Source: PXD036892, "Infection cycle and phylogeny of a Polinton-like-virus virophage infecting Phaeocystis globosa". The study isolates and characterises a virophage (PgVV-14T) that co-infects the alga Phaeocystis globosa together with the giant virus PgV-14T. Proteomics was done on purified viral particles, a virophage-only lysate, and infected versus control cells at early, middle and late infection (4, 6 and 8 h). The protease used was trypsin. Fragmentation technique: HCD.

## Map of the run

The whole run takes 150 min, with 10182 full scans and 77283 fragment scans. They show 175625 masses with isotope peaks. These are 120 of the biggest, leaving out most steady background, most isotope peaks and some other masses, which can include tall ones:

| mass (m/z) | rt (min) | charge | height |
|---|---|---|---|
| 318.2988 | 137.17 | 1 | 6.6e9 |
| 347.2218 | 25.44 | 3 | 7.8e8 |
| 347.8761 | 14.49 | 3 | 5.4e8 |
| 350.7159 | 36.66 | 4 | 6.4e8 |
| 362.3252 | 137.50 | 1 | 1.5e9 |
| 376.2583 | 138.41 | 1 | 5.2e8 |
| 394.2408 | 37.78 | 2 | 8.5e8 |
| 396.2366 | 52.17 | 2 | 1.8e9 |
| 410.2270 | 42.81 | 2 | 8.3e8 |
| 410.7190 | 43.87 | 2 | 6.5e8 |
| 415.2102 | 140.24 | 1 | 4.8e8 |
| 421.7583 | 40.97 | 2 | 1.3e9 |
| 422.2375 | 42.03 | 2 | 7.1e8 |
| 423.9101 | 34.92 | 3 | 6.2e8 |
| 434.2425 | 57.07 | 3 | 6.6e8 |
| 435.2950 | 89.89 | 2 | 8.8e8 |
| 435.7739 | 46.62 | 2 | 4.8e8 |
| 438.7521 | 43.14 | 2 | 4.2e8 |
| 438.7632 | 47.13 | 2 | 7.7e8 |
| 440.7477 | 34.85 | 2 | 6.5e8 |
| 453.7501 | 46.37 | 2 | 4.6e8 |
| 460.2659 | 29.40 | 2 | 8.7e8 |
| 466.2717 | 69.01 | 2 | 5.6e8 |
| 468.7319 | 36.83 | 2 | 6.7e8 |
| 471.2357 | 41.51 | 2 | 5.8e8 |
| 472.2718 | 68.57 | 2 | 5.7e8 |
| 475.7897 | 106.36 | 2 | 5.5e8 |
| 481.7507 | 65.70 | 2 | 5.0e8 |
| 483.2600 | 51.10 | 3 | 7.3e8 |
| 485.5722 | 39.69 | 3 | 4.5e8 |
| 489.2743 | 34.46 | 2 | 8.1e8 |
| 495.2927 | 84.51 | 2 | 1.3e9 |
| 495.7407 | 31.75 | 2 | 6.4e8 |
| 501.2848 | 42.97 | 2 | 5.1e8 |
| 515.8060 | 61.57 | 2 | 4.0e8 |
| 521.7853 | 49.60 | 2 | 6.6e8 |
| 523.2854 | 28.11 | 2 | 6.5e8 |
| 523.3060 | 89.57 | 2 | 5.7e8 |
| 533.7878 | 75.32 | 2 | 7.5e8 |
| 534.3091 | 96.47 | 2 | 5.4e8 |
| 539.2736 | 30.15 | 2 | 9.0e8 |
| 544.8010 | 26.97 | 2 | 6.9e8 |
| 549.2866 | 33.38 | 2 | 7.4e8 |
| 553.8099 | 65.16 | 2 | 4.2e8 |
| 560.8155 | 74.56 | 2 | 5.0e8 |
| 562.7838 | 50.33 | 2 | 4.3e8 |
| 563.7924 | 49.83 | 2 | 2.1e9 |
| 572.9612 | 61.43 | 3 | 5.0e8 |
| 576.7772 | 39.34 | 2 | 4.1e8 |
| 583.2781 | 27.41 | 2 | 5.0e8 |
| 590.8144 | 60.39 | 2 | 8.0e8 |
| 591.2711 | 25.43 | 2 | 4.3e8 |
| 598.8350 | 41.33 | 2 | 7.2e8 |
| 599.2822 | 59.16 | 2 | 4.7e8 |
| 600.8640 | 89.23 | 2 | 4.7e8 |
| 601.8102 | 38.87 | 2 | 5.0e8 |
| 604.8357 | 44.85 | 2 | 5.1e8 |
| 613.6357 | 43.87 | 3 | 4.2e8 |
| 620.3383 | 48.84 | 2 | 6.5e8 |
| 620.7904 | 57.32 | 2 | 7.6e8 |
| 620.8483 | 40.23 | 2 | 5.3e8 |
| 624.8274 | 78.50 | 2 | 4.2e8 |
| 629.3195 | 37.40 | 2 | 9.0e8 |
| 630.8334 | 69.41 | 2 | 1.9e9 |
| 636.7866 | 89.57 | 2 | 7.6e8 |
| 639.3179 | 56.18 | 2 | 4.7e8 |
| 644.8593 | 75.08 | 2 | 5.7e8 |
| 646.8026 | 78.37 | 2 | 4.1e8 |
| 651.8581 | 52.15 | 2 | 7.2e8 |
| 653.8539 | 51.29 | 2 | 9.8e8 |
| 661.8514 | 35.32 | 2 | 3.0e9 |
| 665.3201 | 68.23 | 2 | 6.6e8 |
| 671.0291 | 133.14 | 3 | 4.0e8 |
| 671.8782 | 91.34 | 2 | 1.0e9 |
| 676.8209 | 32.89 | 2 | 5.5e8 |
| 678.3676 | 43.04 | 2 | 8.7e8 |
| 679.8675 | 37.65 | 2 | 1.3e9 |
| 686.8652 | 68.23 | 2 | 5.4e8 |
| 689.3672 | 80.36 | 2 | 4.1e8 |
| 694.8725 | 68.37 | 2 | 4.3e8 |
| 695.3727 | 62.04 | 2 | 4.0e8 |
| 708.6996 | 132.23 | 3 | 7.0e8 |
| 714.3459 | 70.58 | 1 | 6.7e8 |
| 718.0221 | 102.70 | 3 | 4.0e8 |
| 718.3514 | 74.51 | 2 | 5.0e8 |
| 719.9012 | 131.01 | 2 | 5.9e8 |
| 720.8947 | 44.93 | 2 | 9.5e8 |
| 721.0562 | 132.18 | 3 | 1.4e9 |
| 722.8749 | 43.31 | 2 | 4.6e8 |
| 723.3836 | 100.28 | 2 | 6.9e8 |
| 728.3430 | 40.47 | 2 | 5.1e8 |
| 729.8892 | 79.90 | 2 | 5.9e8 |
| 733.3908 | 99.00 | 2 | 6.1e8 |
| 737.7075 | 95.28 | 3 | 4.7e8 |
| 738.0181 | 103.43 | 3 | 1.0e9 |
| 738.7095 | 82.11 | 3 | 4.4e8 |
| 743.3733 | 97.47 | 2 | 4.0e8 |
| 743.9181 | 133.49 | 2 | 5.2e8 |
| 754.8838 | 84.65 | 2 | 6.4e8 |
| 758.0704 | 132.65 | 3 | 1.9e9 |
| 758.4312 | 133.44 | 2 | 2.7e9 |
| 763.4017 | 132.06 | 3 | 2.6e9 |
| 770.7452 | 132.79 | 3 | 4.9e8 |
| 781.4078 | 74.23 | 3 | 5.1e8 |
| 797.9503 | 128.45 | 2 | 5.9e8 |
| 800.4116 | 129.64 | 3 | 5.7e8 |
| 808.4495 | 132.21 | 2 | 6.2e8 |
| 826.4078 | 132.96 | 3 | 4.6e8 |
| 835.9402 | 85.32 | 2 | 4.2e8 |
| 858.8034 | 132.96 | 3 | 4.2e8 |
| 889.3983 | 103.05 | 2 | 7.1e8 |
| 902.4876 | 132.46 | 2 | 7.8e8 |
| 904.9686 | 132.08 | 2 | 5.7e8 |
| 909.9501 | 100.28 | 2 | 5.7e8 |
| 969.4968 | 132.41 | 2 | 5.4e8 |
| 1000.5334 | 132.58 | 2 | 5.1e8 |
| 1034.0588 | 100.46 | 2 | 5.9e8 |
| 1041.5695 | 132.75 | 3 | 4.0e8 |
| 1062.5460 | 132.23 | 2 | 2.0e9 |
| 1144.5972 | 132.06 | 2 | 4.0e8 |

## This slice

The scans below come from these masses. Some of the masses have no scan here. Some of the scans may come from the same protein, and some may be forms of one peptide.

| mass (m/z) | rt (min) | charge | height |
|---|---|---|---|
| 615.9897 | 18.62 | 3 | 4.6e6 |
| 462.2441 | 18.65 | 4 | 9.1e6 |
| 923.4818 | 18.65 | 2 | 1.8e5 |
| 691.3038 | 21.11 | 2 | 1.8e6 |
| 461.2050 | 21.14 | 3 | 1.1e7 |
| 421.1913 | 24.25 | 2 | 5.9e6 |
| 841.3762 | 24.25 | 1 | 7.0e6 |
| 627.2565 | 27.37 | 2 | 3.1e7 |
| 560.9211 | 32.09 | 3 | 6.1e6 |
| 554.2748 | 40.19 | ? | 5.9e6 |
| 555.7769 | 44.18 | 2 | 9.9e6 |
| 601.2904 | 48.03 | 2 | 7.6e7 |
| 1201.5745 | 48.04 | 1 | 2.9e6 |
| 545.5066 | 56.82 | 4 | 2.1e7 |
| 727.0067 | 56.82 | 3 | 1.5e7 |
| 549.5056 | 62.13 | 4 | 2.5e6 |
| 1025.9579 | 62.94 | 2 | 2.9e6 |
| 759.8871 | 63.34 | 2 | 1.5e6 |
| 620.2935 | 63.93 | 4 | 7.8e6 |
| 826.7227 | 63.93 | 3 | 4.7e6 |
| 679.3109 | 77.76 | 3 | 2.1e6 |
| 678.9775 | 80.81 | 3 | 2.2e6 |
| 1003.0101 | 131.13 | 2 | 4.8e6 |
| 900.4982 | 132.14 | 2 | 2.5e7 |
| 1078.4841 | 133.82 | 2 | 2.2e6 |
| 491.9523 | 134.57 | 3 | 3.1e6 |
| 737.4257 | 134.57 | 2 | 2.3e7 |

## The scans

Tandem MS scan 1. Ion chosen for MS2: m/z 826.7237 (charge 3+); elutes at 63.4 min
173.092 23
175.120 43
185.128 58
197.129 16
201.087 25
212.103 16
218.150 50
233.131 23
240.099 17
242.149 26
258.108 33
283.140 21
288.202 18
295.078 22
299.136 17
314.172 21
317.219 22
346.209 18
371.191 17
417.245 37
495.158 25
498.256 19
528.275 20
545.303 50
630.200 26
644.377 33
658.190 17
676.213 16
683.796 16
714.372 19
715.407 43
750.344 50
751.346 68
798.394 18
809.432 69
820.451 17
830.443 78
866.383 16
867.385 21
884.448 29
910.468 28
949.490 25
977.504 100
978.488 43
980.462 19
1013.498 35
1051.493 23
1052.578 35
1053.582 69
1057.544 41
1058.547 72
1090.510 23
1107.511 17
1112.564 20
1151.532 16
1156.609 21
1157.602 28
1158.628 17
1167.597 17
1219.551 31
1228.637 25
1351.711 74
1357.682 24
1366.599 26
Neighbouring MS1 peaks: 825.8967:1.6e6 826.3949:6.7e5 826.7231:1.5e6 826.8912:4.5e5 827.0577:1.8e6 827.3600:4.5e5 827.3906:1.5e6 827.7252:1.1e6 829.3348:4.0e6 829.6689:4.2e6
Identified fragments:
  218.150 y(2) +AK
  317.219 y(3) +V
  884.448 y(7)
  1013.498 y(8) +E
  1112.564 y(9) +V
  185.128 b(2) +LA
  314.172 b(3) +E
  1090.510 b(9)
  1219.551 b(10) +E
  1366.599 b(11) +M(ox)
  683.796 b(11)^2
  820.451 y(7)-64
  498.256 y(8)-18^2
  750.344 y(12)-18^2
Putative peptide: LAEQAERYEEM(ox)VEYM(ox)KEVAK
ID confidence: 90%

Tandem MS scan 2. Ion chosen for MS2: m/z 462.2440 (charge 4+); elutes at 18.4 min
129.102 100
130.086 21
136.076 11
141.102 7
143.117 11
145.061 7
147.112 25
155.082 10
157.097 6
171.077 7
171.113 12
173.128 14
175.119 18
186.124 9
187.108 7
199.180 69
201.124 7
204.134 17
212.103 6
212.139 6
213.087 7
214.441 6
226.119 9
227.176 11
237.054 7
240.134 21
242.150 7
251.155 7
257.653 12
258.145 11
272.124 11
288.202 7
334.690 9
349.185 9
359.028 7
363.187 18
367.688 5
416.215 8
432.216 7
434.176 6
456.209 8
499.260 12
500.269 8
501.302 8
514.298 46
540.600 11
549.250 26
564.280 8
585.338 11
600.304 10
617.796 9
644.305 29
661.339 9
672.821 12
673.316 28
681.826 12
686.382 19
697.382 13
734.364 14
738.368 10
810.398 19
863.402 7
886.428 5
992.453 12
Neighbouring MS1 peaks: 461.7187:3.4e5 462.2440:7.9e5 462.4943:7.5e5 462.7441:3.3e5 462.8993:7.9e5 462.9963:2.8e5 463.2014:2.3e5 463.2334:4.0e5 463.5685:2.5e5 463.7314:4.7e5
Identified fragments:
  147.112 y(1) +K
  363.187 y(3) +SE
  549.250 y(5) +GE
  734.364 y(7) +GK
  367.688 y(7)^2
  863.402 y(8) +E
  432.216 y(8)^2
  992.453 y(9) +E
  617.796 y(11)^2 +NK
  681.826 y(12)^2 +Q
  738.368 y(13)^2 +I
  810.398 y(15)^2 +GS
  540.600 y(15)^3
  227.176 b(2) +II
  129.102 y(1)-18
  130.086 y(1)-17
  258.145 y(2)-18
  672.821 y(12)-18^2
  673.316 y(12)-17^2
  199.180 a(2)
Putative peptide: IIGSIQNKEEGKGESEK
ID confidence: 99%

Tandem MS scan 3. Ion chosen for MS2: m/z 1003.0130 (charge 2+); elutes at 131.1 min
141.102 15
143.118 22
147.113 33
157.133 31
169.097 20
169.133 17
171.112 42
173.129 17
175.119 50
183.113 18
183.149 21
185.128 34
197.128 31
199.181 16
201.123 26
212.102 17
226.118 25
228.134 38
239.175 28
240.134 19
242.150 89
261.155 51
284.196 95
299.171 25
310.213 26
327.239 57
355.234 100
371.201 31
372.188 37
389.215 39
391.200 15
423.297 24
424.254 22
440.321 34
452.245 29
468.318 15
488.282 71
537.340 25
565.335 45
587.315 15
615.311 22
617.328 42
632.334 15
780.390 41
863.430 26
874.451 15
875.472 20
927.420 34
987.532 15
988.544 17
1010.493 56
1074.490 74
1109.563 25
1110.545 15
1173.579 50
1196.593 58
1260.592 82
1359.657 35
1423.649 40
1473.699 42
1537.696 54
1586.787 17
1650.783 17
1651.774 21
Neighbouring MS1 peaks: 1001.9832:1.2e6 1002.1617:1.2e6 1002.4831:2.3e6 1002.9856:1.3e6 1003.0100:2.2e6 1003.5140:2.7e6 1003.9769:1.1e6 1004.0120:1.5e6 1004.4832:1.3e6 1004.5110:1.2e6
Identified fragments:
  147.113 y(1) +K
  261.155 y(2) +N
  389.215 y(3) +Q
  488.282 y(4) +V
  617.328 y(5) +E
  780.390 y(6) +Y
  927.420 y(7) +M(ox)
  1074.490 y(8) +F
  1260.592 y(10) +SV
  1423.649 y(11) +Y
  1537.696 y(12) +N
  1650.783 y(13) +L
  171.112 b(2) +LG
  284.196 b(3) +L
  355.234 b(4) +A
  468.318 b(5) +L
  371.201 y(3)-18
  372.188 y(3)-17
  863.430 y(7)-64
  1010.493 y(8)-64
  1109.563 y(9)-64
  1196.593 y(10)-64
  1359.657 y(11)-64
  1473.699 y(12)-64
  1586.787 y(13)-64
  565.335 b(6)-17
  143.118 a(2)
  327.239 a(4)
  440.321 a(5)
  157.133 int(LA-28)
  185.128 int(LA)
  228.134 int(LN)
  242.150 int(GLA)
  299.171 int(ALN)
  391.200 int(LNY)
  1651.774 y(13) isotope
Putative peptide: LGLALNYSVFM(ox)YEVQNK
ID confidence: 99%

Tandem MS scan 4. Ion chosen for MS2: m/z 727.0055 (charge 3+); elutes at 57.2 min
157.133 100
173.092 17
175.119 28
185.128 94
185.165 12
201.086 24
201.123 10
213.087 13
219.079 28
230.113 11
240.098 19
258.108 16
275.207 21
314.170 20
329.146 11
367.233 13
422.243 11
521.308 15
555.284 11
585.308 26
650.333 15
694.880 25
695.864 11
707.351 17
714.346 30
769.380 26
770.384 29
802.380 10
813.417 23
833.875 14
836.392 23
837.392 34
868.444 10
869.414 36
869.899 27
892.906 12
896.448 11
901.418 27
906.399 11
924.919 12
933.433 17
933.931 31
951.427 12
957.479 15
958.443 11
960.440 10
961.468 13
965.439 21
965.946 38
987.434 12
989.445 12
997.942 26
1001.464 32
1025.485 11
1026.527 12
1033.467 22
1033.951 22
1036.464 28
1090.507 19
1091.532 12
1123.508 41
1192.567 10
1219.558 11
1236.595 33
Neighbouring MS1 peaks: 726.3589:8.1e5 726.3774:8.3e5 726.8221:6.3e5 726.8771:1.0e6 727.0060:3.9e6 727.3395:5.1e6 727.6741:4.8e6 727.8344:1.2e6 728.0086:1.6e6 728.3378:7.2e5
Identified fragments:
  275.207 y(2) +KK
  422.243 y(3) +M(ox)
  585.308 y(4) +Y
  714.346 y(5) +E
  813.417 y(6) +V
  960.440 y(7) +M(ox)
  833.875 y(12)^2
  933.433 y(14)^2 +QA
  997.942 y(15)^2 +E
  1033.467 y(16)^2 +A
  185.128 b(2) +LA
  314.170 b(3) +E
  961.468 b(8)
  1090.507 b(9) +E
  1219.558 b(10) +E
  521.308 y(4)-64
  896.448 y(7)-64
  901.418 y(14)-64^2
  924.919 y(14)-17^2
  965.946 y(15)-64^2
  989.445 y(15)-17^2
  1001.464 y(16)-64^2
  157.133 a(2)
  329.146 int(AEQ)
  933.931 y(14)^2 isotope
Putative peptide: LAEQAERYEEM(ox)VEYM(ox)KK
ID confidence: 99%

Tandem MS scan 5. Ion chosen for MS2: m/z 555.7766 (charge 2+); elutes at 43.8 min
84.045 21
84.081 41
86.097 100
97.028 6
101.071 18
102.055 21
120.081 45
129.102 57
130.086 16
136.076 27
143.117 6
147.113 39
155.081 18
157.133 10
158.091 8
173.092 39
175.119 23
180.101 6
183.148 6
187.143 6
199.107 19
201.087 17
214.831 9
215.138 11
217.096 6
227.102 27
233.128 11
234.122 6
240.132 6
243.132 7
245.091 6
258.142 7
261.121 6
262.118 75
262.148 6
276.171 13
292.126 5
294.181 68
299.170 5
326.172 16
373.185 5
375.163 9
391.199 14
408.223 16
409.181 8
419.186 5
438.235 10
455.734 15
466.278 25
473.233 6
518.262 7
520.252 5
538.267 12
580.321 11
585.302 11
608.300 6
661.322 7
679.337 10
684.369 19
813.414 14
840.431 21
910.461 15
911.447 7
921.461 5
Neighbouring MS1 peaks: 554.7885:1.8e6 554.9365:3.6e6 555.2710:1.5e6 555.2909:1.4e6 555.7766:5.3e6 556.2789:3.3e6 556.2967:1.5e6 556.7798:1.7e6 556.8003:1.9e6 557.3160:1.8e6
Identified fragments:
  147.113 y(1) +K
  438.235 y(3) +YQ
  585.302 y(4) +F
  684.369 y(5) +V
  813.414 y(6) +E
  910.461 y(7) +P
  455.734 y(7)^2
  520.252 y(8)^2 +E
  201.087 b(2) +AE
  129.102 y(1)-18
  130.086 y(1)-17
  258.142 y(2)-17
  173.092 a(2)
  326.172 int(PEV)
  538.267 int(VFYQ)
  84.045 imm E-18
  84.081 imm K-17
  101.071 imm Q
  102.055 imm E
  120.081 imm F
  136.076 imm Y
Putative peptide: AEPEVFYQK
ID confidence: 99%

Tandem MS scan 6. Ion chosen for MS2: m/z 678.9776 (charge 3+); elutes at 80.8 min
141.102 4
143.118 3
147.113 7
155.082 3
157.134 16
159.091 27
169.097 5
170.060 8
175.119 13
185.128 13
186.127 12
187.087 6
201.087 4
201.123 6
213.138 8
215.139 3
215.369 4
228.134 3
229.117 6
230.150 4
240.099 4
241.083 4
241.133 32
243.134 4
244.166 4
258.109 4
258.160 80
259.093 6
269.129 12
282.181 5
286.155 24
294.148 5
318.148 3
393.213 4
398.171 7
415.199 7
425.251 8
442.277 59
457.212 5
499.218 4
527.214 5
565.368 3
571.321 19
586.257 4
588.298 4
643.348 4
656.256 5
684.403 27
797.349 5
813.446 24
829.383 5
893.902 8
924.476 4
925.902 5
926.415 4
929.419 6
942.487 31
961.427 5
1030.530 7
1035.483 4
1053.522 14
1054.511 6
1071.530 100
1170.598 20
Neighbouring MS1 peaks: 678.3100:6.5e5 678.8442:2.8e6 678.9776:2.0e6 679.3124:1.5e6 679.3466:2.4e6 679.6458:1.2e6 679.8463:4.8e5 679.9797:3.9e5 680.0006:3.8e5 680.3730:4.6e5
Compared with scan 4, this peptide measures about 144.08 Da lighter. The peaks in common include scan 4's b(2). Moved by the same mass, divided by the ion's charge: that scan's y(15)^2 to 925.902 (y(14)^2 here), y(16)^2 to 961.427 (y(15)^2 here).
Identified fragments:
  147.113 y(1) +K
  294.148 y(2) +M(ox)
  457.212 y(3) +Y
  586.257 y(4) +E
  797.349 y(12)^2
  925.902 y(14)^2 +EQ
  961.427 y(15)^2 +A
  185.128 b(2) +LA
  230.150 y(2)-64
  393.213 y(3)-64
  893.902 y(14)-64^2
  929.419 y(15)-64^2
  157.134 a(2)
Putative peptide: LAEQAERYEEMVEYM(ox)K
ID confidence: 90%

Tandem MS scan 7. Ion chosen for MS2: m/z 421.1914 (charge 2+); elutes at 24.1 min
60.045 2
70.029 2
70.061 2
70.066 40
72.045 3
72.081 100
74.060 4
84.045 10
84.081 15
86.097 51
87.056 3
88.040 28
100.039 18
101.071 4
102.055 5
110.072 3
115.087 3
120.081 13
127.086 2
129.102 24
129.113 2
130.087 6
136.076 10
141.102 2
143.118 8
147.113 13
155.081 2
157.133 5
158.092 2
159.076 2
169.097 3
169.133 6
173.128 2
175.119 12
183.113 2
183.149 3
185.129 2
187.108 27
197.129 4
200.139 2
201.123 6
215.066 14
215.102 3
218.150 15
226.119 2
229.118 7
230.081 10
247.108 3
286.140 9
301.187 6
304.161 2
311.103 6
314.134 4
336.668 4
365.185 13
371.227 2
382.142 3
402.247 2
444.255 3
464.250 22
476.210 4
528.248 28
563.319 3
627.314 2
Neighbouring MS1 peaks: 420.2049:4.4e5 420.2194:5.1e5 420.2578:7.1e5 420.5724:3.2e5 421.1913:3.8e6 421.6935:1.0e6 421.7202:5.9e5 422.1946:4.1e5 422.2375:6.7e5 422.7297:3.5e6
Identified fragments:
  147.113 y(1) +K
  218.150 y(2) +A
  365.185 y(3) +M(ox)
  528.248 y(4) +Y
  627.314 y(5) +V
  100.039 b(1) +(ac)-G
  215.066 b(2) +D
  314.134 b(3) +V
  129.102 y(1)-18
  130.087 y(1)-17
  200.139 y(2)-18
  201.123 y(2)-17
  301.187 y(3)-64
  464.250 y(4)-64
  563.319 y(5)-64
  72.045 a(1)
  286.140 a(3)
  382.142 int(YM(ox)A)
  72.081 imm V
  84.081 imm K-17
  88.040 imm D
  136.076 imm Y
Putative peptide: (ac)-GDVYM(ox)AK
ID confidence: 99%

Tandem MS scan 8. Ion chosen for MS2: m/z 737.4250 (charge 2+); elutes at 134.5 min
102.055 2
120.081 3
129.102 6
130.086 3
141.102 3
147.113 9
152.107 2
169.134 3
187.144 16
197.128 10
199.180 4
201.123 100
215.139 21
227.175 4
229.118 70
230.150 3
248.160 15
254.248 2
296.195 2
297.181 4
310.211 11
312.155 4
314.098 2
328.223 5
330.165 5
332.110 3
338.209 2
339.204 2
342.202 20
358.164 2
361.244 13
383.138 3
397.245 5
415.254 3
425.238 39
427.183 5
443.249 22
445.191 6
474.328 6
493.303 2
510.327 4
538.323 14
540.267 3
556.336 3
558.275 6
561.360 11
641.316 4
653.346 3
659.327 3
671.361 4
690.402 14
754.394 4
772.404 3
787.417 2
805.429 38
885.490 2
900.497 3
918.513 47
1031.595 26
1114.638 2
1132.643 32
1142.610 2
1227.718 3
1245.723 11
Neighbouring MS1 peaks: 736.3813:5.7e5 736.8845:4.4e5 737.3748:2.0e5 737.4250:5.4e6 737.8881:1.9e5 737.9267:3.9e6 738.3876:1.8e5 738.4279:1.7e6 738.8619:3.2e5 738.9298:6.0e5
Identified fragments:
  147.113 y(1) +K
  248.160 y(2) +T
  361.244 y(3) +I
  474.328 y(4) +L
  561.360 y(5) +S
  690.402 y(6) +E
  805.429 y(7) +D
  918.513 y(8) +L
  1031.595 y(9) +L
  1132.643 y(10) +T
  1245.723 y(11) +L
  229.118 b(2) +DI
  342.202 b(3) +L
  443.249 b(4) +T
  556.336 b(5) +L
  129.102 y(1)-18
  130.086 y(1)-17
  230.150 y(2)-18
  787.417 y(7)-18
  900.497 y(8)-18
  1114.638 y(10)-18
  1227.718 y(11)-18
  425.238 b(4)-18
  538.323 b(5)-18
  201.123 a(2)
  415.254 a(4)
  187.144 int(LT-28)
  197.128 int(LT-18)
  199.180 int(IL-28)
  215.139 int(LT)
  227.175 int(IL)
  310.211 int(ILT-18)
  312.155 int(ESL-18)
  314.098 int(DES-18)
  328.223 int(ILT)
  330.165 int(ESL)
  332.110 int(DES)
  445.191 int(LDES)
  102.055 imm E
Putative peptide: DILTLLDESLITK
ID confidence: 99%

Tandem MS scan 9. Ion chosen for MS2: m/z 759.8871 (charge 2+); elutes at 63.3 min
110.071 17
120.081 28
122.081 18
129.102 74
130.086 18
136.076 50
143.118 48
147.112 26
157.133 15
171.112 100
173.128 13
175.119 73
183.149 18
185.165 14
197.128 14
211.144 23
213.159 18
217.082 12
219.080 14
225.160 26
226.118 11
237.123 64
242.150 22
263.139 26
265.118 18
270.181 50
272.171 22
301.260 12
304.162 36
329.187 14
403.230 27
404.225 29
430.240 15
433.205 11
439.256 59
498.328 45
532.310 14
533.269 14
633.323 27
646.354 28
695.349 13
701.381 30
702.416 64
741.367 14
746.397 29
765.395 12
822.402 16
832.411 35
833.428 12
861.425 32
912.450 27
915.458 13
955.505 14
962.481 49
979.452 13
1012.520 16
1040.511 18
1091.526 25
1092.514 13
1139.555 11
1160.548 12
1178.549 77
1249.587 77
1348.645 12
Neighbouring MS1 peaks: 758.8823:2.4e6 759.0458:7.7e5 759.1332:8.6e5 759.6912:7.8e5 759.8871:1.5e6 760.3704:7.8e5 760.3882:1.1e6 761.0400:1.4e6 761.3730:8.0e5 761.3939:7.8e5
Identified fragments: none made
Putative peptide: no peptide assigned

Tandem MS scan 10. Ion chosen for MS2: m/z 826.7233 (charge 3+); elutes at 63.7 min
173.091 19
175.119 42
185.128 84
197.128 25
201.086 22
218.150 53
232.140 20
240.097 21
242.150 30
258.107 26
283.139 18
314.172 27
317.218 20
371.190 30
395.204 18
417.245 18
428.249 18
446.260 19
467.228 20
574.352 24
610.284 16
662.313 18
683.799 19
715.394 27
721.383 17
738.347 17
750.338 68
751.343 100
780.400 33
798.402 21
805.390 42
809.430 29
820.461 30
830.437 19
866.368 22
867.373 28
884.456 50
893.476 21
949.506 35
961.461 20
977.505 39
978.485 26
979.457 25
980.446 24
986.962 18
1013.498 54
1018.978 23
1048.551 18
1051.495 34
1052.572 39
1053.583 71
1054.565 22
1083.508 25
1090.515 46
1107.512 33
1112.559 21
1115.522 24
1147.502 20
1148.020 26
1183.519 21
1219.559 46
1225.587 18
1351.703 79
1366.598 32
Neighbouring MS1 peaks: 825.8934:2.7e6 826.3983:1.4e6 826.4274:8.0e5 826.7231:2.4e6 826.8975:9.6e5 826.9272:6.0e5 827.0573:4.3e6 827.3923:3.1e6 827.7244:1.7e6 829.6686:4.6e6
Same precursor as scan 1 and at about the same time. Shared peaks include scan 1's b(10), b(11), b(11)^2, y(2), y(3), y(7), y(8) and y(9).
Identified fragments:
  218.150 y(2) +AK
  317.218 y(3) +V
  446.260 y(4) +E
  574.352 y(5) +K
  721.383 y(6) +M(ox)
  884.456 y(7) +Y
  1013.498 y(8) +E
  1112.559 y(9) +V
  1018.978 y(16)^2
  1147.502 y(18)^2 +EQ
  185.128 b(2) +LA
  314.172 b(3) +E
  798.402 b(7)
  961.461 b(8) +Y
  1090.515 b(9) +E
  1219.559 b(10) +E
  610.284 b(10)^2
  1366.598 b(11) +M(ox)
  683.799 b(11)^2
  428.249 y(4)-18
  820.461 y(7)-64
  750.338 y(12)-18^2
  986.962 y(16)-64^2
  1115.522 y(18)-64^2
  780.400 b(7)-18
  805.390 prec-64^3
Putative peptide: LAEQAERYEEM(ox)VEYM(ox)KEVAK
ID confidence: 99%

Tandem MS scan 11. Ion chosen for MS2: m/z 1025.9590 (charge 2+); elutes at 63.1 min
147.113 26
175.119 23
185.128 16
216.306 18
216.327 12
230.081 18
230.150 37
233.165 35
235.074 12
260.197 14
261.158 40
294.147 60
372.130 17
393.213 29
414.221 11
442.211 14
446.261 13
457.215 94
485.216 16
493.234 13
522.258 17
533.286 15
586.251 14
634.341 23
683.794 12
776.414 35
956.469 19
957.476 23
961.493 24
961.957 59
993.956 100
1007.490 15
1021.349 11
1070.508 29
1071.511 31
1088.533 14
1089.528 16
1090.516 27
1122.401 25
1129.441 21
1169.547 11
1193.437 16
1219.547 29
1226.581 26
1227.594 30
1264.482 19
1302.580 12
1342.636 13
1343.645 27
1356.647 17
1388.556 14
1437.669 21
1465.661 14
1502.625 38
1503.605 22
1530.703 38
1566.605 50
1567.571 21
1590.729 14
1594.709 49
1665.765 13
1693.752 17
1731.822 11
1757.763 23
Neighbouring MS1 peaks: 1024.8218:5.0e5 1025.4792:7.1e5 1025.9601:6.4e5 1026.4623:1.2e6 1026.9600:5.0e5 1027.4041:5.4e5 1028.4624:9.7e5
Relative to scan 6, this peptide measures about 15.99 Da heavier. Shared peaks include scan 6's b(2), y(1), y(2), y(3) and y(4).
Identified fragments:
  147.113 y(1) +K
  294.147 y(2) +M(ox)
  457.215 y(3) +Y
  586.251 y(4) +E
  185.128 b(2) +LA
  1090.516 b(9)
  1219.547 b(10) +E
  683.794 b(11)^2 +M(ox)
  1465.661 b(12) +V
  1594.709 b(13) +E
  1757.763 b(14) +Y
  230.150 y(2)-64
  393.213 y(3)-64
  522.258 y(4)-64
  1530.703 b(13)-64
  1437.669 a(12)
  993.956 prec-64^2
Putative peptide: LAEQAERYEEM(ox)VEYM(ox)K
ID confidence: 99%

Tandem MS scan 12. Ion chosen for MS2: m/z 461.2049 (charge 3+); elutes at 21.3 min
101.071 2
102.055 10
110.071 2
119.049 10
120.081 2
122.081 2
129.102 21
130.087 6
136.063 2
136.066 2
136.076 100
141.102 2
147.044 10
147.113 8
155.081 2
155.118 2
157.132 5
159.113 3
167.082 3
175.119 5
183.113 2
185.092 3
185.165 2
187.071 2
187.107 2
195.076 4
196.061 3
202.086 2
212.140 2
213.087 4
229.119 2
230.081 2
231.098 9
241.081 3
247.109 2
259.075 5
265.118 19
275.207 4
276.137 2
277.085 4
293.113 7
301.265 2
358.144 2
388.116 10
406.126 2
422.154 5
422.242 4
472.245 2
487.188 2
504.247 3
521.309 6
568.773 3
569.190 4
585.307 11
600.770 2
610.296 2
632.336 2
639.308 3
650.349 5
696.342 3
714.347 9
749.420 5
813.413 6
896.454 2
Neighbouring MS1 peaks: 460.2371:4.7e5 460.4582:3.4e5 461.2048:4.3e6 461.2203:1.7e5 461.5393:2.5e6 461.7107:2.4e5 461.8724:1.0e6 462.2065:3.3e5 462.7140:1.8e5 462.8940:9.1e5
Against scan 4, this peptide measures about 797.40 Da lighter. The peaks in common include that scan's y(2), y(3), y(4), y(5) and y(6). Shifted by that mass: scan 4's b(9) to 293.113 (b(2) here), b(10) to 422.154 (b(3) here).
Identified fragments:
  147.113 y(1) +K
  275.207 y(2) +K
  422.242 y(3) +M(ox)
  585.307 y(4) +Y
  714.347 y(5) +E
  813.413 y(6) +V
  293.113 b(2) +YE
  422.154 b(3) +E
  569.190 b(4) +M(ox)
  129.102 y(1)-18
  130.087 y(1)-17
  521.309 y(4)-64
  650.349 y(5)-64
  696.342 y(5)-18
  749.420 y(6)-64
  896.454 y(7)-64
  600.770 y(9)-18^2
  265.118 a(2)
  229.119 int(VE)
  247.109 int(M(ox)V)
  259.075 int(EM(ox)-18)
  276.137 int(M(ox)K)
  277.085 int(EM(ox))
  388.116 int(EEM(ox)-18)
  406.126 int(EEM(ox))
  102.055 imm E
  136.076 imm Y
Putative peptide: YEEM(ox)VEYM(ox)KK
ID confidence: 99%

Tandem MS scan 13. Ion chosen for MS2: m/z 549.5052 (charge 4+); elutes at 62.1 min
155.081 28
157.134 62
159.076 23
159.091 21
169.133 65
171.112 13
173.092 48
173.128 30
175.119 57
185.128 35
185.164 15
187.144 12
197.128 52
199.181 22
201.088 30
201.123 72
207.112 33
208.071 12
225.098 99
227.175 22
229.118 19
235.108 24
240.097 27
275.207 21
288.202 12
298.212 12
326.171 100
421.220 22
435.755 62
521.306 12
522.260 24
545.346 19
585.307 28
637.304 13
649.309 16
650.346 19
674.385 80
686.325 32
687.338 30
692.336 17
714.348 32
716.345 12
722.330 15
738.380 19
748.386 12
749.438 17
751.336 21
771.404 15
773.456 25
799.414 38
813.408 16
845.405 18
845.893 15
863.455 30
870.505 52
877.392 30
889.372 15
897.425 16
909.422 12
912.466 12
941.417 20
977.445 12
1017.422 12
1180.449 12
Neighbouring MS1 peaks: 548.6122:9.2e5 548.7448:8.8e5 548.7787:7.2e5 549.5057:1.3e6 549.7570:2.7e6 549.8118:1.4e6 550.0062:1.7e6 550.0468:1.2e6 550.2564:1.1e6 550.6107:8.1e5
Identified fragments:
  275.207 y(2) +KK
  585.307 y(4) +YM(ox)
  714.348 y(5) +E
  813.408 y(6) +V
  877.392 y(13)^2
  941.417 y(14)^2 +Q
  185.128 b(2) +LA
  521.306 y(4)-64
  650.346 y(5)-64
  909.422 y(14)-64^2
  157.134 a(2)
Putative peptide: LAEQAERYEEM(diox)VEYM(ox)KK
ID confidence: 35%

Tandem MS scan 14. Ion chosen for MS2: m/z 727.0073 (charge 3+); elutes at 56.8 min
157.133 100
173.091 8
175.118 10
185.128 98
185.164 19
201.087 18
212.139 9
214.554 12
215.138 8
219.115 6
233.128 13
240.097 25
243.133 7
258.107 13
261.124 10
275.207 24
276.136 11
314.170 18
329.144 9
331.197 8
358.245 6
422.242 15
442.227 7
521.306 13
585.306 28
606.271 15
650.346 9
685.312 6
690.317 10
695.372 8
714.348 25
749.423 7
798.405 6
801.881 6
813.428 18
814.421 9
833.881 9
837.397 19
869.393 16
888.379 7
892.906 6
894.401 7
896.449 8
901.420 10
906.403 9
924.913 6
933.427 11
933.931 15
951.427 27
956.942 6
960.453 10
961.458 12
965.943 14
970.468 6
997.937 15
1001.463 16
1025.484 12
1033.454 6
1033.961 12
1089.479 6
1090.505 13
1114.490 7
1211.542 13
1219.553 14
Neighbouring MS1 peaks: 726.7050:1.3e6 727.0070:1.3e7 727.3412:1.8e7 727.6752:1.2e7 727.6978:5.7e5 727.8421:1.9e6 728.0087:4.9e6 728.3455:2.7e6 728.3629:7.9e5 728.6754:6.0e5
The same precursor as scan 4 and at about the same time. The peaks in common include scan 4's y(4), y(5), y(6), y(7), y(12)^2, y(14)^2, y(15)^2 and y(16)^2.
Identified fragments:
  275.207 y(2) +KK
  422.242 y(3) +M(ox)
  585.306 y(4) +Y
  714.348 y(5) +E
  813.428 y(6) +V
  960.453 y(7) +M(ox)
  1089.479 y(8) +E
  833.881 y(12)^2
  869.393 y(13)^2 +A
  933.427 y(14)^2 +Q
  997.937 y(15)^2 +E
  1033.454 y(16)^2 +A
  185.128 b(2) +LA
  314.170 b(3) +E
  442.227 b(4) +Q
  798.405 b(7) +AER
  961.458 b(8) +Y
  1090.505 b(9) +E
  1219.553 b(10) +E
  358.245 y(3)-64
  521.306 y(4)-64
  650.346 y(5)-64
  896.449 y(7)-64
  837.397 y(13)-64^2
  901.420 y(14)-64^2
  924.913 y(14)-17^2
  965.943 y(15)-64^2
  1001.463 y(16)-64^2
  157.133 a(2)
  173.091 int(AE-28)
  201.087 int(AE)
  240.097 int(EQ-18)
  258.107 int(EQ)
  276.136 int(M(ox)K)
  329.144 int(AEQ)
  933.931 y(14)^2 isotope
  1033.961 y(16)^2 isotope
Putative peptide: LAEQAERYEEM(ox)VEYM(ox)KK
ID confidence: 99%

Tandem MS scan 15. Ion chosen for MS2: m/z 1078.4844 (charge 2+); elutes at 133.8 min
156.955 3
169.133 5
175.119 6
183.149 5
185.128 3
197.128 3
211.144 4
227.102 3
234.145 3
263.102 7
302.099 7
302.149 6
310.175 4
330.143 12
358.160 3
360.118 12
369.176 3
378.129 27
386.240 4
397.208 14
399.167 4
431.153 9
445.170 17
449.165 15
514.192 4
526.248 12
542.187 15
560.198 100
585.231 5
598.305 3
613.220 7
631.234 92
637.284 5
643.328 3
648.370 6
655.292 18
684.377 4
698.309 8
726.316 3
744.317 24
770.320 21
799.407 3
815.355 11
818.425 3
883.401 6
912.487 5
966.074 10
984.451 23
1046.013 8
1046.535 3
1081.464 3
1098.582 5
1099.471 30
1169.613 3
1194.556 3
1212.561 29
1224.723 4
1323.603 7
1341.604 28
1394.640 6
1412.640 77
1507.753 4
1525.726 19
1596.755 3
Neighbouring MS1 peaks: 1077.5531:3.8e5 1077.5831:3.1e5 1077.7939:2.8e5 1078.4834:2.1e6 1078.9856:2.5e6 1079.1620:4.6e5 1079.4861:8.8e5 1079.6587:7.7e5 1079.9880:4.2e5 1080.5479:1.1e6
Identified fragments:
  310.175 y(2) +YK
  397.208 y(3) +S
  526.248 y(4) +E
  655.292 y(5) +E
  770.320 y(6) +D
  883.401 y(7) +L
  984.451 y(8) +T
  1099.471 y(9) +D
  1212.561 y(10) +L
  1341.604 y(11) +E
  1412.640 y(12) +A
  1525.726 y(13) +I
  1596.755 y(14) +A
  330.143 b(3) +(pyro)-QAF
  445.170 b(4) +D
  560.198 b(5) +D
  631.234 b(6) +A
  744.317 b(7) +I
  815.355 b(8) +A
  637.284 y(5)-18
  1081.464 y(9)-18
  1194.556 y(10)-18
  1323.603 y(11)-18
  1394.640 y(12)-18
  698.309 y(12)-17^2
  542.187 b(5)-18
  613.220 b(6)-18
  302.149 a(3)
  185.128 int(AI)
  263.102 int(FD)
  302.099 int(DDA)
  358.160 int(ELD)
  378.129 int(FDD)
  449.165 int(AFDD)
Putative peptide: (pyro)-QAFDDAIAELDTLDEESYK
ID confidence: 99%

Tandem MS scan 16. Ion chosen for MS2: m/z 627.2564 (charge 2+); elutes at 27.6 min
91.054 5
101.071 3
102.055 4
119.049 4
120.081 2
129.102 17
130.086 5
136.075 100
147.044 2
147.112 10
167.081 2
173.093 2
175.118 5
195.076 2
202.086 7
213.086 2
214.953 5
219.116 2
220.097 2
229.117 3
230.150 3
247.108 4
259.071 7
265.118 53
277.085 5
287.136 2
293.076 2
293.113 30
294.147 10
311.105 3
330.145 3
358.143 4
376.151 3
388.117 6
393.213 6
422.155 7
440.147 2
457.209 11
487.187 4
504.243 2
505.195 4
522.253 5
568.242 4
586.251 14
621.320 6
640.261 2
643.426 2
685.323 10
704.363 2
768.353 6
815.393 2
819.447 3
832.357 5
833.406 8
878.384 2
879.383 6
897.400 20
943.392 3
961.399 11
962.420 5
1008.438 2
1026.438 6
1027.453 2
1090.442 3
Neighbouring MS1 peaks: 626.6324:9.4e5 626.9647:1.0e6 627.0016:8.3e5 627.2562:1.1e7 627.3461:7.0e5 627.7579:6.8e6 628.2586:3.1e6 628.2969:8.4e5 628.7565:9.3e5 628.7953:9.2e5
Compared with scan 12, this peptide measures about 128.09 Da lighter. Shared peaks include scan 12's b(2), b(3) and y(1). Shifted by that mass: that scan's y(3) to 294.147 (y(2) here), y(4) to 457.209 (y(3) here), y(5) to 586.251 (y(4) here), y(6) to 685.323 (y(5) here).
Identified fragments:
  147.112 y(1) +K
  294.147 y(2) +M(ox)
  457.209 y(3) +Y
  586.251 y(4) +E
  685.323 y(5) +V
  832.357 y(6) +M(ox)
  961.399 y(7) +E
  1090.442 y(8) +E
  293.113 b(2) +YE
  422.155 b(3) +E
  129.102 y(1)-18
  130.086 y(1)-17
  230.150 y(2)-64
  393.213 y(3)-64
  522.253 y(4)-64
  568.242 y(4)-18
  621.320 y(5)-64
  768.353 y(6)-64
  897.400 y(7)-64
  943.392 y(7)-18
  1026.438 y(8)-64
  505.195 b(4)-64
  265.118 a(2)
  219.116 int(M(ox)V-28)
  229.117 int(VE)
  247.108 int(M(ox)V)
  277.085 int(EM(ox))
  311.105 int(YM(ox))
  358.143 int(EM(ox)V-18)
  376.151 int(EM(ox)V)
  440.147 int(EYM(ox))
  102.055 imm E
  136.075 imm Y
Putative peptide: YEEM(ox)VEYM(ox)K
ID confidence: 99%

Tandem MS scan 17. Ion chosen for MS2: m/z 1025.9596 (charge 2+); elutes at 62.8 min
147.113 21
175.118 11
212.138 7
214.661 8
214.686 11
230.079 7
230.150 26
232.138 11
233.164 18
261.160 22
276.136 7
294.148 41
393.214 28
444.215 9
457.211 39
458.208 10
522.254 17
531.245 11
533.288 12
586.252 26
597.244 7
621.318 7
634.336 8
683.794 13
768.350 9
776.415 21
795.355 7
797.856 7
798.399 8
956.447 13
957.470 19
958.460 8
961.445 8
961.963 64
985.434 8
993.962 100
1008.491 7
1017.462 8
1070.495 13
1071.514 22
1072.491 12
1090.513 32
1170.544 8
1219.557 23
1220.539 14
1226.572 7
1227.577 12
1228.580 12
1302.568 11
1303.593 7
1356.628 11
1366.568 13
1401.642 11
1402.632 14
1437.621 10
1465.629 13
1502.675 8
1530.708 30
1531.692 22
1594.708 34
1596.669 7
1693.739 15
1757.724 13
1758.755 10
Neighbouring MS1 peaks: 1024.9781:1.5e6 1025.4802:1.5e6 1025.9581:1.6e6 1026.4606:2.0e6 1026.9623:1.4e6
Same precursor as scan 11 and at about the same time. The peaks in common include scan 11's b(9), b(10), b(11)^2, b(13), y(1), y(2), y(3) and y(4).
Identified fragments:
  147.113 y(1) +K
  294.148 y(2) +M(ox)
  457.211 y(3) +Y
  586.252 y(4) +E
  1090.513 b(9)
  1219.557 b(10) +E
  683.794 b(11)^2 +M(ox)
  1594.708 b(13) +VE
  797.856 b(13)^2
  230.150 y(2)-64
  276.136 y(2)-18
  393.214 y(3)-64
  522.254 y(4)-64
  1530.708 b(13)-64
  993.962 prec-64^2
Putative peptide: LAEQAERYEEM(ox)VEYM(ox)K
ID confidence: 99%

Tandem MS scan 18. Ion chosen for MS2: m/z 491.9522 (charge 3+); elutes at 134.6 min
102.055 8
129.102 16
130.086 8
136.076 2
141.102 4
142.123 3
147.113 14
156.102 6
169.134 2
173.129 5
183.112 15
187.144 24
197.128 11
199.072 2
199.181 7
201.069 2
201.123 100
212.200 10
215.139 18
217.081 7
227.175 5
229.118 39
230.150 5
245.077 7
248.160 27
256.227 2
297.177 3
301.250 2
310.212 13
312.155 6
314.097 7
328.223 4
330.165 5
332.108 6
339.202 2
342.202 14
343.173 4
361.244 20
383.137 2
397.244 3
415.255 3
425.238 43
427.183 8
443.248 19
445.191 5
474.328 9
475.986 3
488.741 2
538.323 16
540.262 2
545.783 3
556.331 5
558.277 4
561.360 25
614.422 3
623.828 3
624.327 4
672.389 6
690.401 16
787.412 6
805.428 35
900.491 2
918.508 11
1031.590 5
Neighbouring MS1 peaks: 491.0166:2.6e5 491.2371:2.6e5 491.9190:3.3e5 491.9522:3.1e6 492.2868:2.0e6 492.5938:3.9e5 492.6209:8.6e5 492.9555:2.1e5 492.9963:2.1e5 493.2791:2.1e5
Same neutral mass as scan 8, at another charge and at about the same time. Recurring here: that scan's y(2), y(3), y(4), y(5), y(6), y(7), y(8) and y(9).
Identified fragments:
  147.113 y(1) +K
  248.160 y(2) +T
  361.244 y(3) +I
  474.328 y(4) +L
  561.360 y(5) +S
  690.401 y(6) +E
  805.428 y(7) +D
  918.508 y(8) +L
  1031.590 y(9) +L
  229.118 b(2) +DI
  342.202 b(3) +L
  443.248 b(4) +T
  556.331 b(5) +L
  129.102 y(1)-18
  130.086 y(1)-17
  230.150 y(2)-18
  672.389 y(6)-18
  787.412 y(7)-18
  425.238 b(4)-18
  538.323 b(5)-18
  201.123 a(2)
  415.255 a(4)
  187.144 int(LT-28)
  197.128 int(LT-18)
  199.072 int(ES-18)
  199.181 int(IL-28)
  215.139 int(LT)
  217.081 int(ES)
  227.175 int(IL)
  245.077 int(DE)
  310.212 int(ILT-18)
  312.155 int(ESL-18)
  314.097 int(DES-18)
  328.223 int(ILT)
  330.165 int(ESL)
  332.108 int(DES)
  445.191 int(LDES)
  102.055 imm E
Putative peptide: DILTLLDESLITK
ID confidence: 99%

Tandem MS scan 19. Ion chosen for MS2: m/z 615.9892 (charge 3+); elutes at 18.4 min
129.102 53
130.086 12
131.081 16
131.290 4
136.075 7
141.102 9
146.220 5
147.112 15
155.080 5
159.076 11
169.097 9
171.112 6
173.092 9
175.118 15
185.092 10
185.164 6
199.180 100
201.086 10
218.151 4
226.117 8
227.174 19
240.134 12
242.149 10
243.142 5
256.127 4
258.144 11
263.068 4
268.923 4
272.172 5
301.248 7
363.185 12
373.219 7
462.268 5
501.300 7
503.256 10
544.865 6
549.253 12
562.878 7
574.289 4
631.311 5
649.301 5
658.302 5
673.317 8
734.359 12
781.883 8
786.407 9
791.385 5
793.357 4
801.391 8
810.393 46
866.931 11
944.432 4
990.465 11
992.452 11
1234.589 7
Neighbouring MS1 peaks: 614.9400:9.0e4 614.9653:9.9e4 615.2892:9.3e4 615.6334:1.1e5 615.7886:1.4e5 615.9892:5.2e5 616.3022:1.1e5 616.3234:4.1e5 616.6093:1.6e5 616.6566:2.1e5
The same neutral mass as scan 2, in a different charge state and at about the same time. Shared peaks include scan 2's b(2), y(1), y(3), y(5), y(7), y(9) and y(15)^2.
Identified fragments:
  147.112 y(1) +K
  363.185 y(3) +SE
  549.253 y(5) +GE
  734.359 y(7) +GK
  992.452 y(9) +EE
  1234.589 y(11) +NK
  781.883 y(14)^2 +SIQ
  810.393 y(15)^2 +G
  866.931 y(16)^2 +I
  227.174 b(2) +II
  129.102 y(1)-18
  130.086 y(1)-17
  258.144 y(2)-18
  173.092 y(3)-18^2
  673.317 y(12)-17^2
  801.391 y(15)-18^2
  199.180 a(2)
  171.112 int(IG)
  242.149 int(IQ)
  243.142 int(NK)
Putative peptide: IIGSIQNKEEGKGESEK
ID confidence: 99%

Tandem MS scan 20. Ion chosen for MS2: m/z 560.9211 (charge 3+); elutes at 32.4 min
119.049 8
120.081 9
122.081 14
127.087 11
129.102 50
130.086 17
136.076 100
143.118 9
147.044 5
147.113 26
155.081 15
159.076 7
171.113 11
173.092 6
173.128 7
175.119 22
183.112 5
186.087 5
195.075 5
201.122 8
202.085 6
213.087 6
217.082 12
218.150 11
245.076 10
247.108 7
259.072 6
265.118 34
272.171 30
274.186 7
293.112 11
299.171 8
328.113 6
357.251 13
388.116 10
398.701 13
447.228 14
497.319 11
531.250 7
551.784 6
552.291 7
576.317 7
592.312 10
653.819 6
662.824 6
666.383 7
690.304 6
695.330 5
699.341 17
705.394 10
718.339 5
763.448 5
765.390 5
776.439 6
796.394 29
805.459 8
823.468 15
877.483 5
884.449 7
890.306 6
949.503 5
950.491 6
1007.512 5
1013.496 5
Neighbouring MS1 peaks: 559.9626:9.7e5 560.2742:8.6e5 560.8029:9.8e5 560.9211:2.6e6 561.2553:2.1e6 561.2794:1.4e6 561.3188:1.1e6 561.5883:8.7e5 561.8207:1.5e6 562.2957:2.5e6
Against scan 16, this peptide measures about 427.24 Da heavier. The peaks in common include that scan's b(2) and y(1). Moved by the same mass: scan 16's y(3) to 884.449 (y(7) here), y(4) to 1013.496 (y(8) here).
Identified fragments:
  147.113 y(1) +K
  218.150 y(2) +A
  884.449 y(7)
  1013.496 y(8) +E
  293.112 b(2) +YE
  129.102 y(1)-18
  130.086 y(1)-17
  201.122 y(2)-17
  949.503 y(8)-64
  265.118 a(2)
  136.076 imm Y
Putative peptide: YEEM(ox)VEYM(ox)KEVAK
ID confidence: 90%

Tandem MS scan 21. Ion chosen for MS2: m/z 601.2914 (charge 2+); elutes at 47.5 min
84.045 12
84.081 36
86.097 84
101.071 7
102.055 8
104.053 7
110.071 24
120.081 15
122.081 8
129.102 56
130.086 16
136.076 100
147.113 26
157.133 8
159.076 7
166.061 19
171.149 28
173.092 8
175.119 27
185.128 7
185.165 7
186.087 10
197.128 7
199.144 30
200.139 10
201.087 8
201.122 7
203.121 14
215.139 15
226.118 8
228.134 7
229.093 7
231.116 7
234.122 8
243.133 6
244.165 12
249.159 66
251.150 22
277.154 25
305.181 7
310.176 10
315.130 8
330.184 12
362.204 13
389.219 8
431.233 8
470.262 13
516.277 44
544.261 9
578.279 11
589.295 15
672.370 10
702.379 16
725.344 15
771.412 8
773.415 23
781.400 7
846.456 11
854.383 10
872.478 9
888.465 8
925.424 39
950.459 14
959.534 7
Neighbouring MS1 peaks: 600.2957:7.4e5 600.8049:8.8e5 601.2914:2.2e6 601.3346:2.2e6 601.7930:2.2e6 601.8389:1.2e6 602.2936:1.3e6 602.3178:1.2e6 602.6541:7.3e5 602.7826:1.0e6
Identified fragments:
  147.113 y(1) +K
  305.181 y(3) +AS
  362.204 y(4) +G
  578.279 y(6) +SE
  725.344 y(7) +F
  854.383 y(8) +E
  925.424 y(9) +A
  277.154 b(2) +YL
  129.102 y(1)-18
  130.086 y(1)-17
  330.184 b(3)-18
  249.159 a(2)
  84.045 imm E-18
  84.081 imm K-17
  86.097 imm L/I
  102.055 imm E
  120.081 imm F
  136.076 imm Y
Putative peptide: YLAEFSEGASK
ID confidence: 99%

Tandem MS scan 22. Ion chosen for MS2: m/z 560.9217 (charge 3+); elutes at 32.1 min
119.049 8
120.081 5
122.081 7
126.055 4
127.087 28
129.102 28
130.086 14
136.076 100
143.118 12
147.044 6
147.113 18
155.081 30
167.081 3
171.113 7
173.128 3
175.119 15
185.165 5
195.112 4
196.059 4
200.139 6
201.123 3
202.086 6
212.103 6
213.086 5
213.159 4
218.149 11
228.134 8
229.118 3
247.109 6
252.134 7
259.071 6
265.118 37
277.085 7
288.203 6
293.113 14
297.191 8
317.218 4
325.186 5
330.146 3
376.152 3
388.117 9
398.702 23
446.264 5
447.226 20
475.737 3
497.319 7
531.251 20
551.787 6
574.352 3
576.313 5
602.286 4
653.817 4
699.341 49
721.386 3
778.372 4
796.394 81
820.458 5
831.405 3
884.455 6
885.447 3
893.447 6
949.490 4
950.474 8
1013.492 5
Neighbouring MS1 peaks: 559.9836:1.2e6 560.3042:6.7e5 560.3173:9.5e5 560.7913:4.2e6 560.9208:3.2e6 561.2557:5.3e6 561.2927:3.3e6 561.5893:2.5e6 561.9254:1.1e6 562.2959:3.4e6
Same precursor as scan 20 and at about the same time. The peaks in common include that scan's b(2), y(1), y(2), y(7) and y(8).
Identified fragments:
  147.113 y(1) +K
  218.149 y(2) +A
  317.218 y(3) +V
  446.264 y(4) +E
  574.352 y(5) +K
  721.386 y(6) +M(ox)
  884.455 y(7) +Y
  1013.492 y(8) +E
  293.113 b(2) +YE
  129.102 y(1)-18
  130.086 y(1)-17
  200.139 y(2)-18
  201.123 y(2)-17
  820.458 y(7)-64
  265.118 a(2)
  376.152 int(EM(ox)V)
  136.076 imm Y
Putative peptide: YEEM(ox)VEYM(ox)KEVAK
ID confidence: 99%

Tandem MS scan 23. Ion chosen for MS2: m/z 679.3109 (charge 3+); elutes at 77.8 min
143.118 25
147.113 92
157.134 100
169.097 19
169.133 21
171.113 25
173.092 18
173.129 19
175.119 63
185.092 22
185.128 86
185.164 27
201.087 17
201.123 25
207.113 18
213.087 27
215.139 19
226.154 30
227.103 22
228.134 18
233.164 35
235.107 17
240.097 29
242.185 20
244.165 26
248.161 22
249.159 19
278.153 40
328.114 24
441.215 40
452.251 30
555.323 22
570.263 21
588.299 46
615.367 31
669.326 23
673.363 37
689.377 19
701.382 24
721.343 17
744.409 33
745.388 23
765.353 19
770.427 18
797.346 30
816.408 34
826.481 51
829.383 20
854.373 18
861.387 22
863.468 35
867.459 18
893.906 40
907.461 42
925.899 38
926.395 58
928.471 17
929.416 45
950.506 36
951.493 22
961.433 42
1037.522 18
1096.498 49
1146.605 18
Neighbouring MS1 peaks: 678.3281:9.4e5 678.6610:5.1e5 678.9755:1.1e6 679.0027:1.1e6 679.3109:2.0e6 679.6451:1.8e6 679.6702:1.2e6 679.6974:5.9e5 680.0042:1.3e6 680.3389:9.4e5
Identified fragments:
  147.113 y(1) +K
  278.153 y(2) +M
  441.215 y(3) +Y
  570.263 y(4) +E
  669.326 y(5) +V
  797.346 y(12)^2
  861.387 y(13)^2 +Q
  925.899 y(14)^2 +E
  185.128 b(2) +LA
  765.353 y(12)-64^2
  829.383 y(13)-64^2
  893.906 y(14)-64^2
  157.134 a(2)
  926.395 y(14)^2 isotope
Putative peptide: LAEQAERYEEM(ox)VEYMK via the M+1 peak
ID confidence: 99%

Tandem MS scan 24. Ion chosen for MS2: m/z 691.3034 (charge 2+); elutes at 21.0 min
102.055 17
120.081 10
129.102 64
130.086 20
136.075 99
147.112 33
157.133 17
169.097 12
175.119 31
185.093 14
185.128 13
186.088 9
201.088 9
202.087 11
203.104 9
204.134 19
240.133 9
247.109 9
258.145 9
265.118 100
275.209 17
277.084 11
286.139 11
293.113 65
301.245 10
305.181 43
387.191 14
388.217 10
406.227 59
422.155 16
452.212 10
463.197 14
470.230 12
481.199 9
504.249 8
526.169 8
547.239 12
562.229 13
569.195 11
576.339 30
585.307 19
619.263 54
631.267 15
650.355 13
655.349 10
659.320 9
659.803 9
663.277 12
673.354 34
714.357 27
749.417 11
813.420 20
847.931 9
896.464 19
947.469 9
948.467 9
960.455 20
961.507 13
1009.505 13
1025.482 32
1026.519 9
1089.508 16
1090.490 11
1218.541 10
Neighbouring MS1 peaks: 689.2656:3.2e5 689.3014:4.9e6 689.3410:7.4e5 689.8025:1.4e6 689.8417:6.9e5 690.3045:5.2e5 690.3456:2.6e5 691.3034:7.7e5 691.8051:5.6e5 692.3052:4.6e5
The same neutral mass as scan 12, at another charge and at about the same time. Shared peaks include scan 12's b(2), b(3), b(4), y(1), y(2), y(4), y(5) and y(6).
Identified fragments:
  147.112 y(1) +K
  275.209 y(2) +K
  585.307 y(4) +YM(ox)
  714.357 y(5) +E
  813.420 y(6) +V
  960.455 y(7) +M(ox)
  1089.508 y(8) +E
  1218.541 y(9) +E
  293.113 b(2) +YE
  422.155 b(3) +E
  569.195 b(4) +M(ox)
  129.102 y(1)-18
  130.086 y(1)-17
  650.355 y(5)-64
  749.417 y(6)-64
  265.118 a(2)
  102.055 imm E
  136.075 imm Y
Putative peptide: YEEM(ox)VEYM(ox)KK
ID confidence: 99%

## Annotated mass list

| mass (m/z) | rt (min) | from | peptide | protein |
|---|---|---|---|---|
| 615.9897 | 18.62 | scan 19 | IIGSIQNKEEGKGESEK | 14-3-3 domain-containing protein (A0A7S0HJF3) |
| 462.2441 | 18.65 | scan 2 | IIGSIQNKEEGKGESEK | 14-3-3 domain-containing protein (A0A7S0HJF3) |
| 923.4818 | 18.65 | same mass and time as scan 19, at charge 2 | IIGSIQNKEEGKGESEK | 14-3-3 domain-containing protein (A0A7S0HJF3) |
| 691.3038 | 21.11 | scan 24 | YEEM(ox)VEYM(ox)KK | 14-3-3 domain-containing protein (A0A7S0HJF3) |
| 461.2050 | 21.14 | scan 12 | YEEM(ox)VEYM(ox)KK | 14-3-3 domain-containing protein (A0A7S0HJF3) |
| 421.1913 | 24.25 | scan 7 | (ac)-GDVYM(ox)AK | 14-3-3 domain-containing protein (A0A7S0HJF3) |
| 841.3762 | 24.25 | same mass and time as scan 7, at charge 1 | (ac)-GDVYM(ox)AK | 14-3-3 domain-containing protein (A0A7S0HJF3) |
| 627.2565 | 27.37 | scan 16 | YEEM(ox)VEYM(ox)K | 14-3-3 domain-containing protein (A0A7S0HJF3) |
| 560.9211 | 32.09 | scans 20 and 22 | YEEM(ox)VEYM(ox)KEVAK | a variant or close relative of 14-3-3 domain-containing protein (A0A7S0HJF3) |
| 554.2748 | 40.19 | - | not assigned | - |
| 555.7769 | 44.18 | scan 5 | AEPEVFYQK | 14-3-3 domain-containing protein (A0A7S0HJF3) |
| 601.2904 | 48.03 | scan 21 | YLAEFSEGASK | 14-3-3 domain-containing protein (A0A7S0HJF3) |
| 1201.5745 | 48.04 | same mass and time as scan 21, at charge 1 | YLAEFSEGASK | 14-3-3 domain-containing protein (A0A7S0HJF3) |
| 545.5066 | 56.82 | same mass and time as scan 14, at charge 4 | LAEQAERYEEM(ox)VEYM(ox)KK | 14-3-3 domain-containing protein (A0A7S0HJF3) |
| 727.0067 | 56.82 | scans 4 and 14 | LAEQAERYEEM(ox)VEYM(ox)KK | 14-3-3 domain-containing protein (A0A7S0HJF3) |
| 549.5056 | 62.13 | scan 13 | LAEQAERYEEM(diox)VEYM(ox)KK (only a guess) | 14-3-3 domain-containing protein (A0A7S0HJF3), if the peptide is right |
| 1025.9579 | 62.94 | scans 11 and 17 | LAEQAERYEEM(ox)VEYM(ox)K | 14-3-3 domain-containing protein (A0A7S0HJF3) |
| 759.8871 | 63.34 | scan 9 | not assigned | - |
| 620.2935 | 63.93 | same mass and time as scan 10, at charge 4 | LAEQAERYEEM(ox)VEYM(ox)KEVAK | a variant or close relative of 14-3-3 domain-containing protein (A0A7S0HJF3) |
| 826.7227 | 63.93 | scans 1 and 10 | LAEQAERYEEM(ox)VEYM(ox)KEVAK | a variant or close relative of 14-3-3 domain-containing protein (A0A7S0HJF3) |
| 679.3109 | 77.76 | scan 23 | LAEQAERYEEM(ox)VEYMK via the M+1 peak | 14-3-3 domain-containing protein (A0A7S0HJF3) |
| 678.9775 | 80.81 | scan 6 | LAEQAERYEEMVEYM(ox)K | 14-3-3 domain-containing protein (A0A7S0HJF3) |
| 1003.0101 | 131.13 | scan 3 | LGLALNYSVFM(ox)YEVQNK | 14-3-3 domain-containing protein (A0A7S0HJF3) |
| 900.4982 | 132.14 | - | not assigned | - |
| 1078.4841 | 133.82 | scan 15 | (pyro)-QAFDDAIAELDTLDEESYK | 14-3-3 domain-containing protein (A0A7S0HJF3) |
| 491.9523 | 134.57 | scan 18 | DILTLLDESLITK | a variant or close relative of 14-3-3 domain-containing protein (A0A7S0HJF3) |
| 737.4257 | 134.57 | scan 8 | DILTLLDESLITK | a variant or close relative of 14-3-3 domain-containing protein (A0A7S0HJF3) |

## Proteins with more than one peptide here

- Scans 1, 2, 3, 4, 5, 6, 7, 8, 10, 11, 12, 14, 15, 16, 17, 18, 19, 20, 21, 22, 23 and 24: 13 peptides of 14-3-3 domain-containing protein (PANT1444_LOCUS8583, A0A7S0HJF3, Phaeocystis antarctica) or of its close relatives. Scan 13 may belong here too.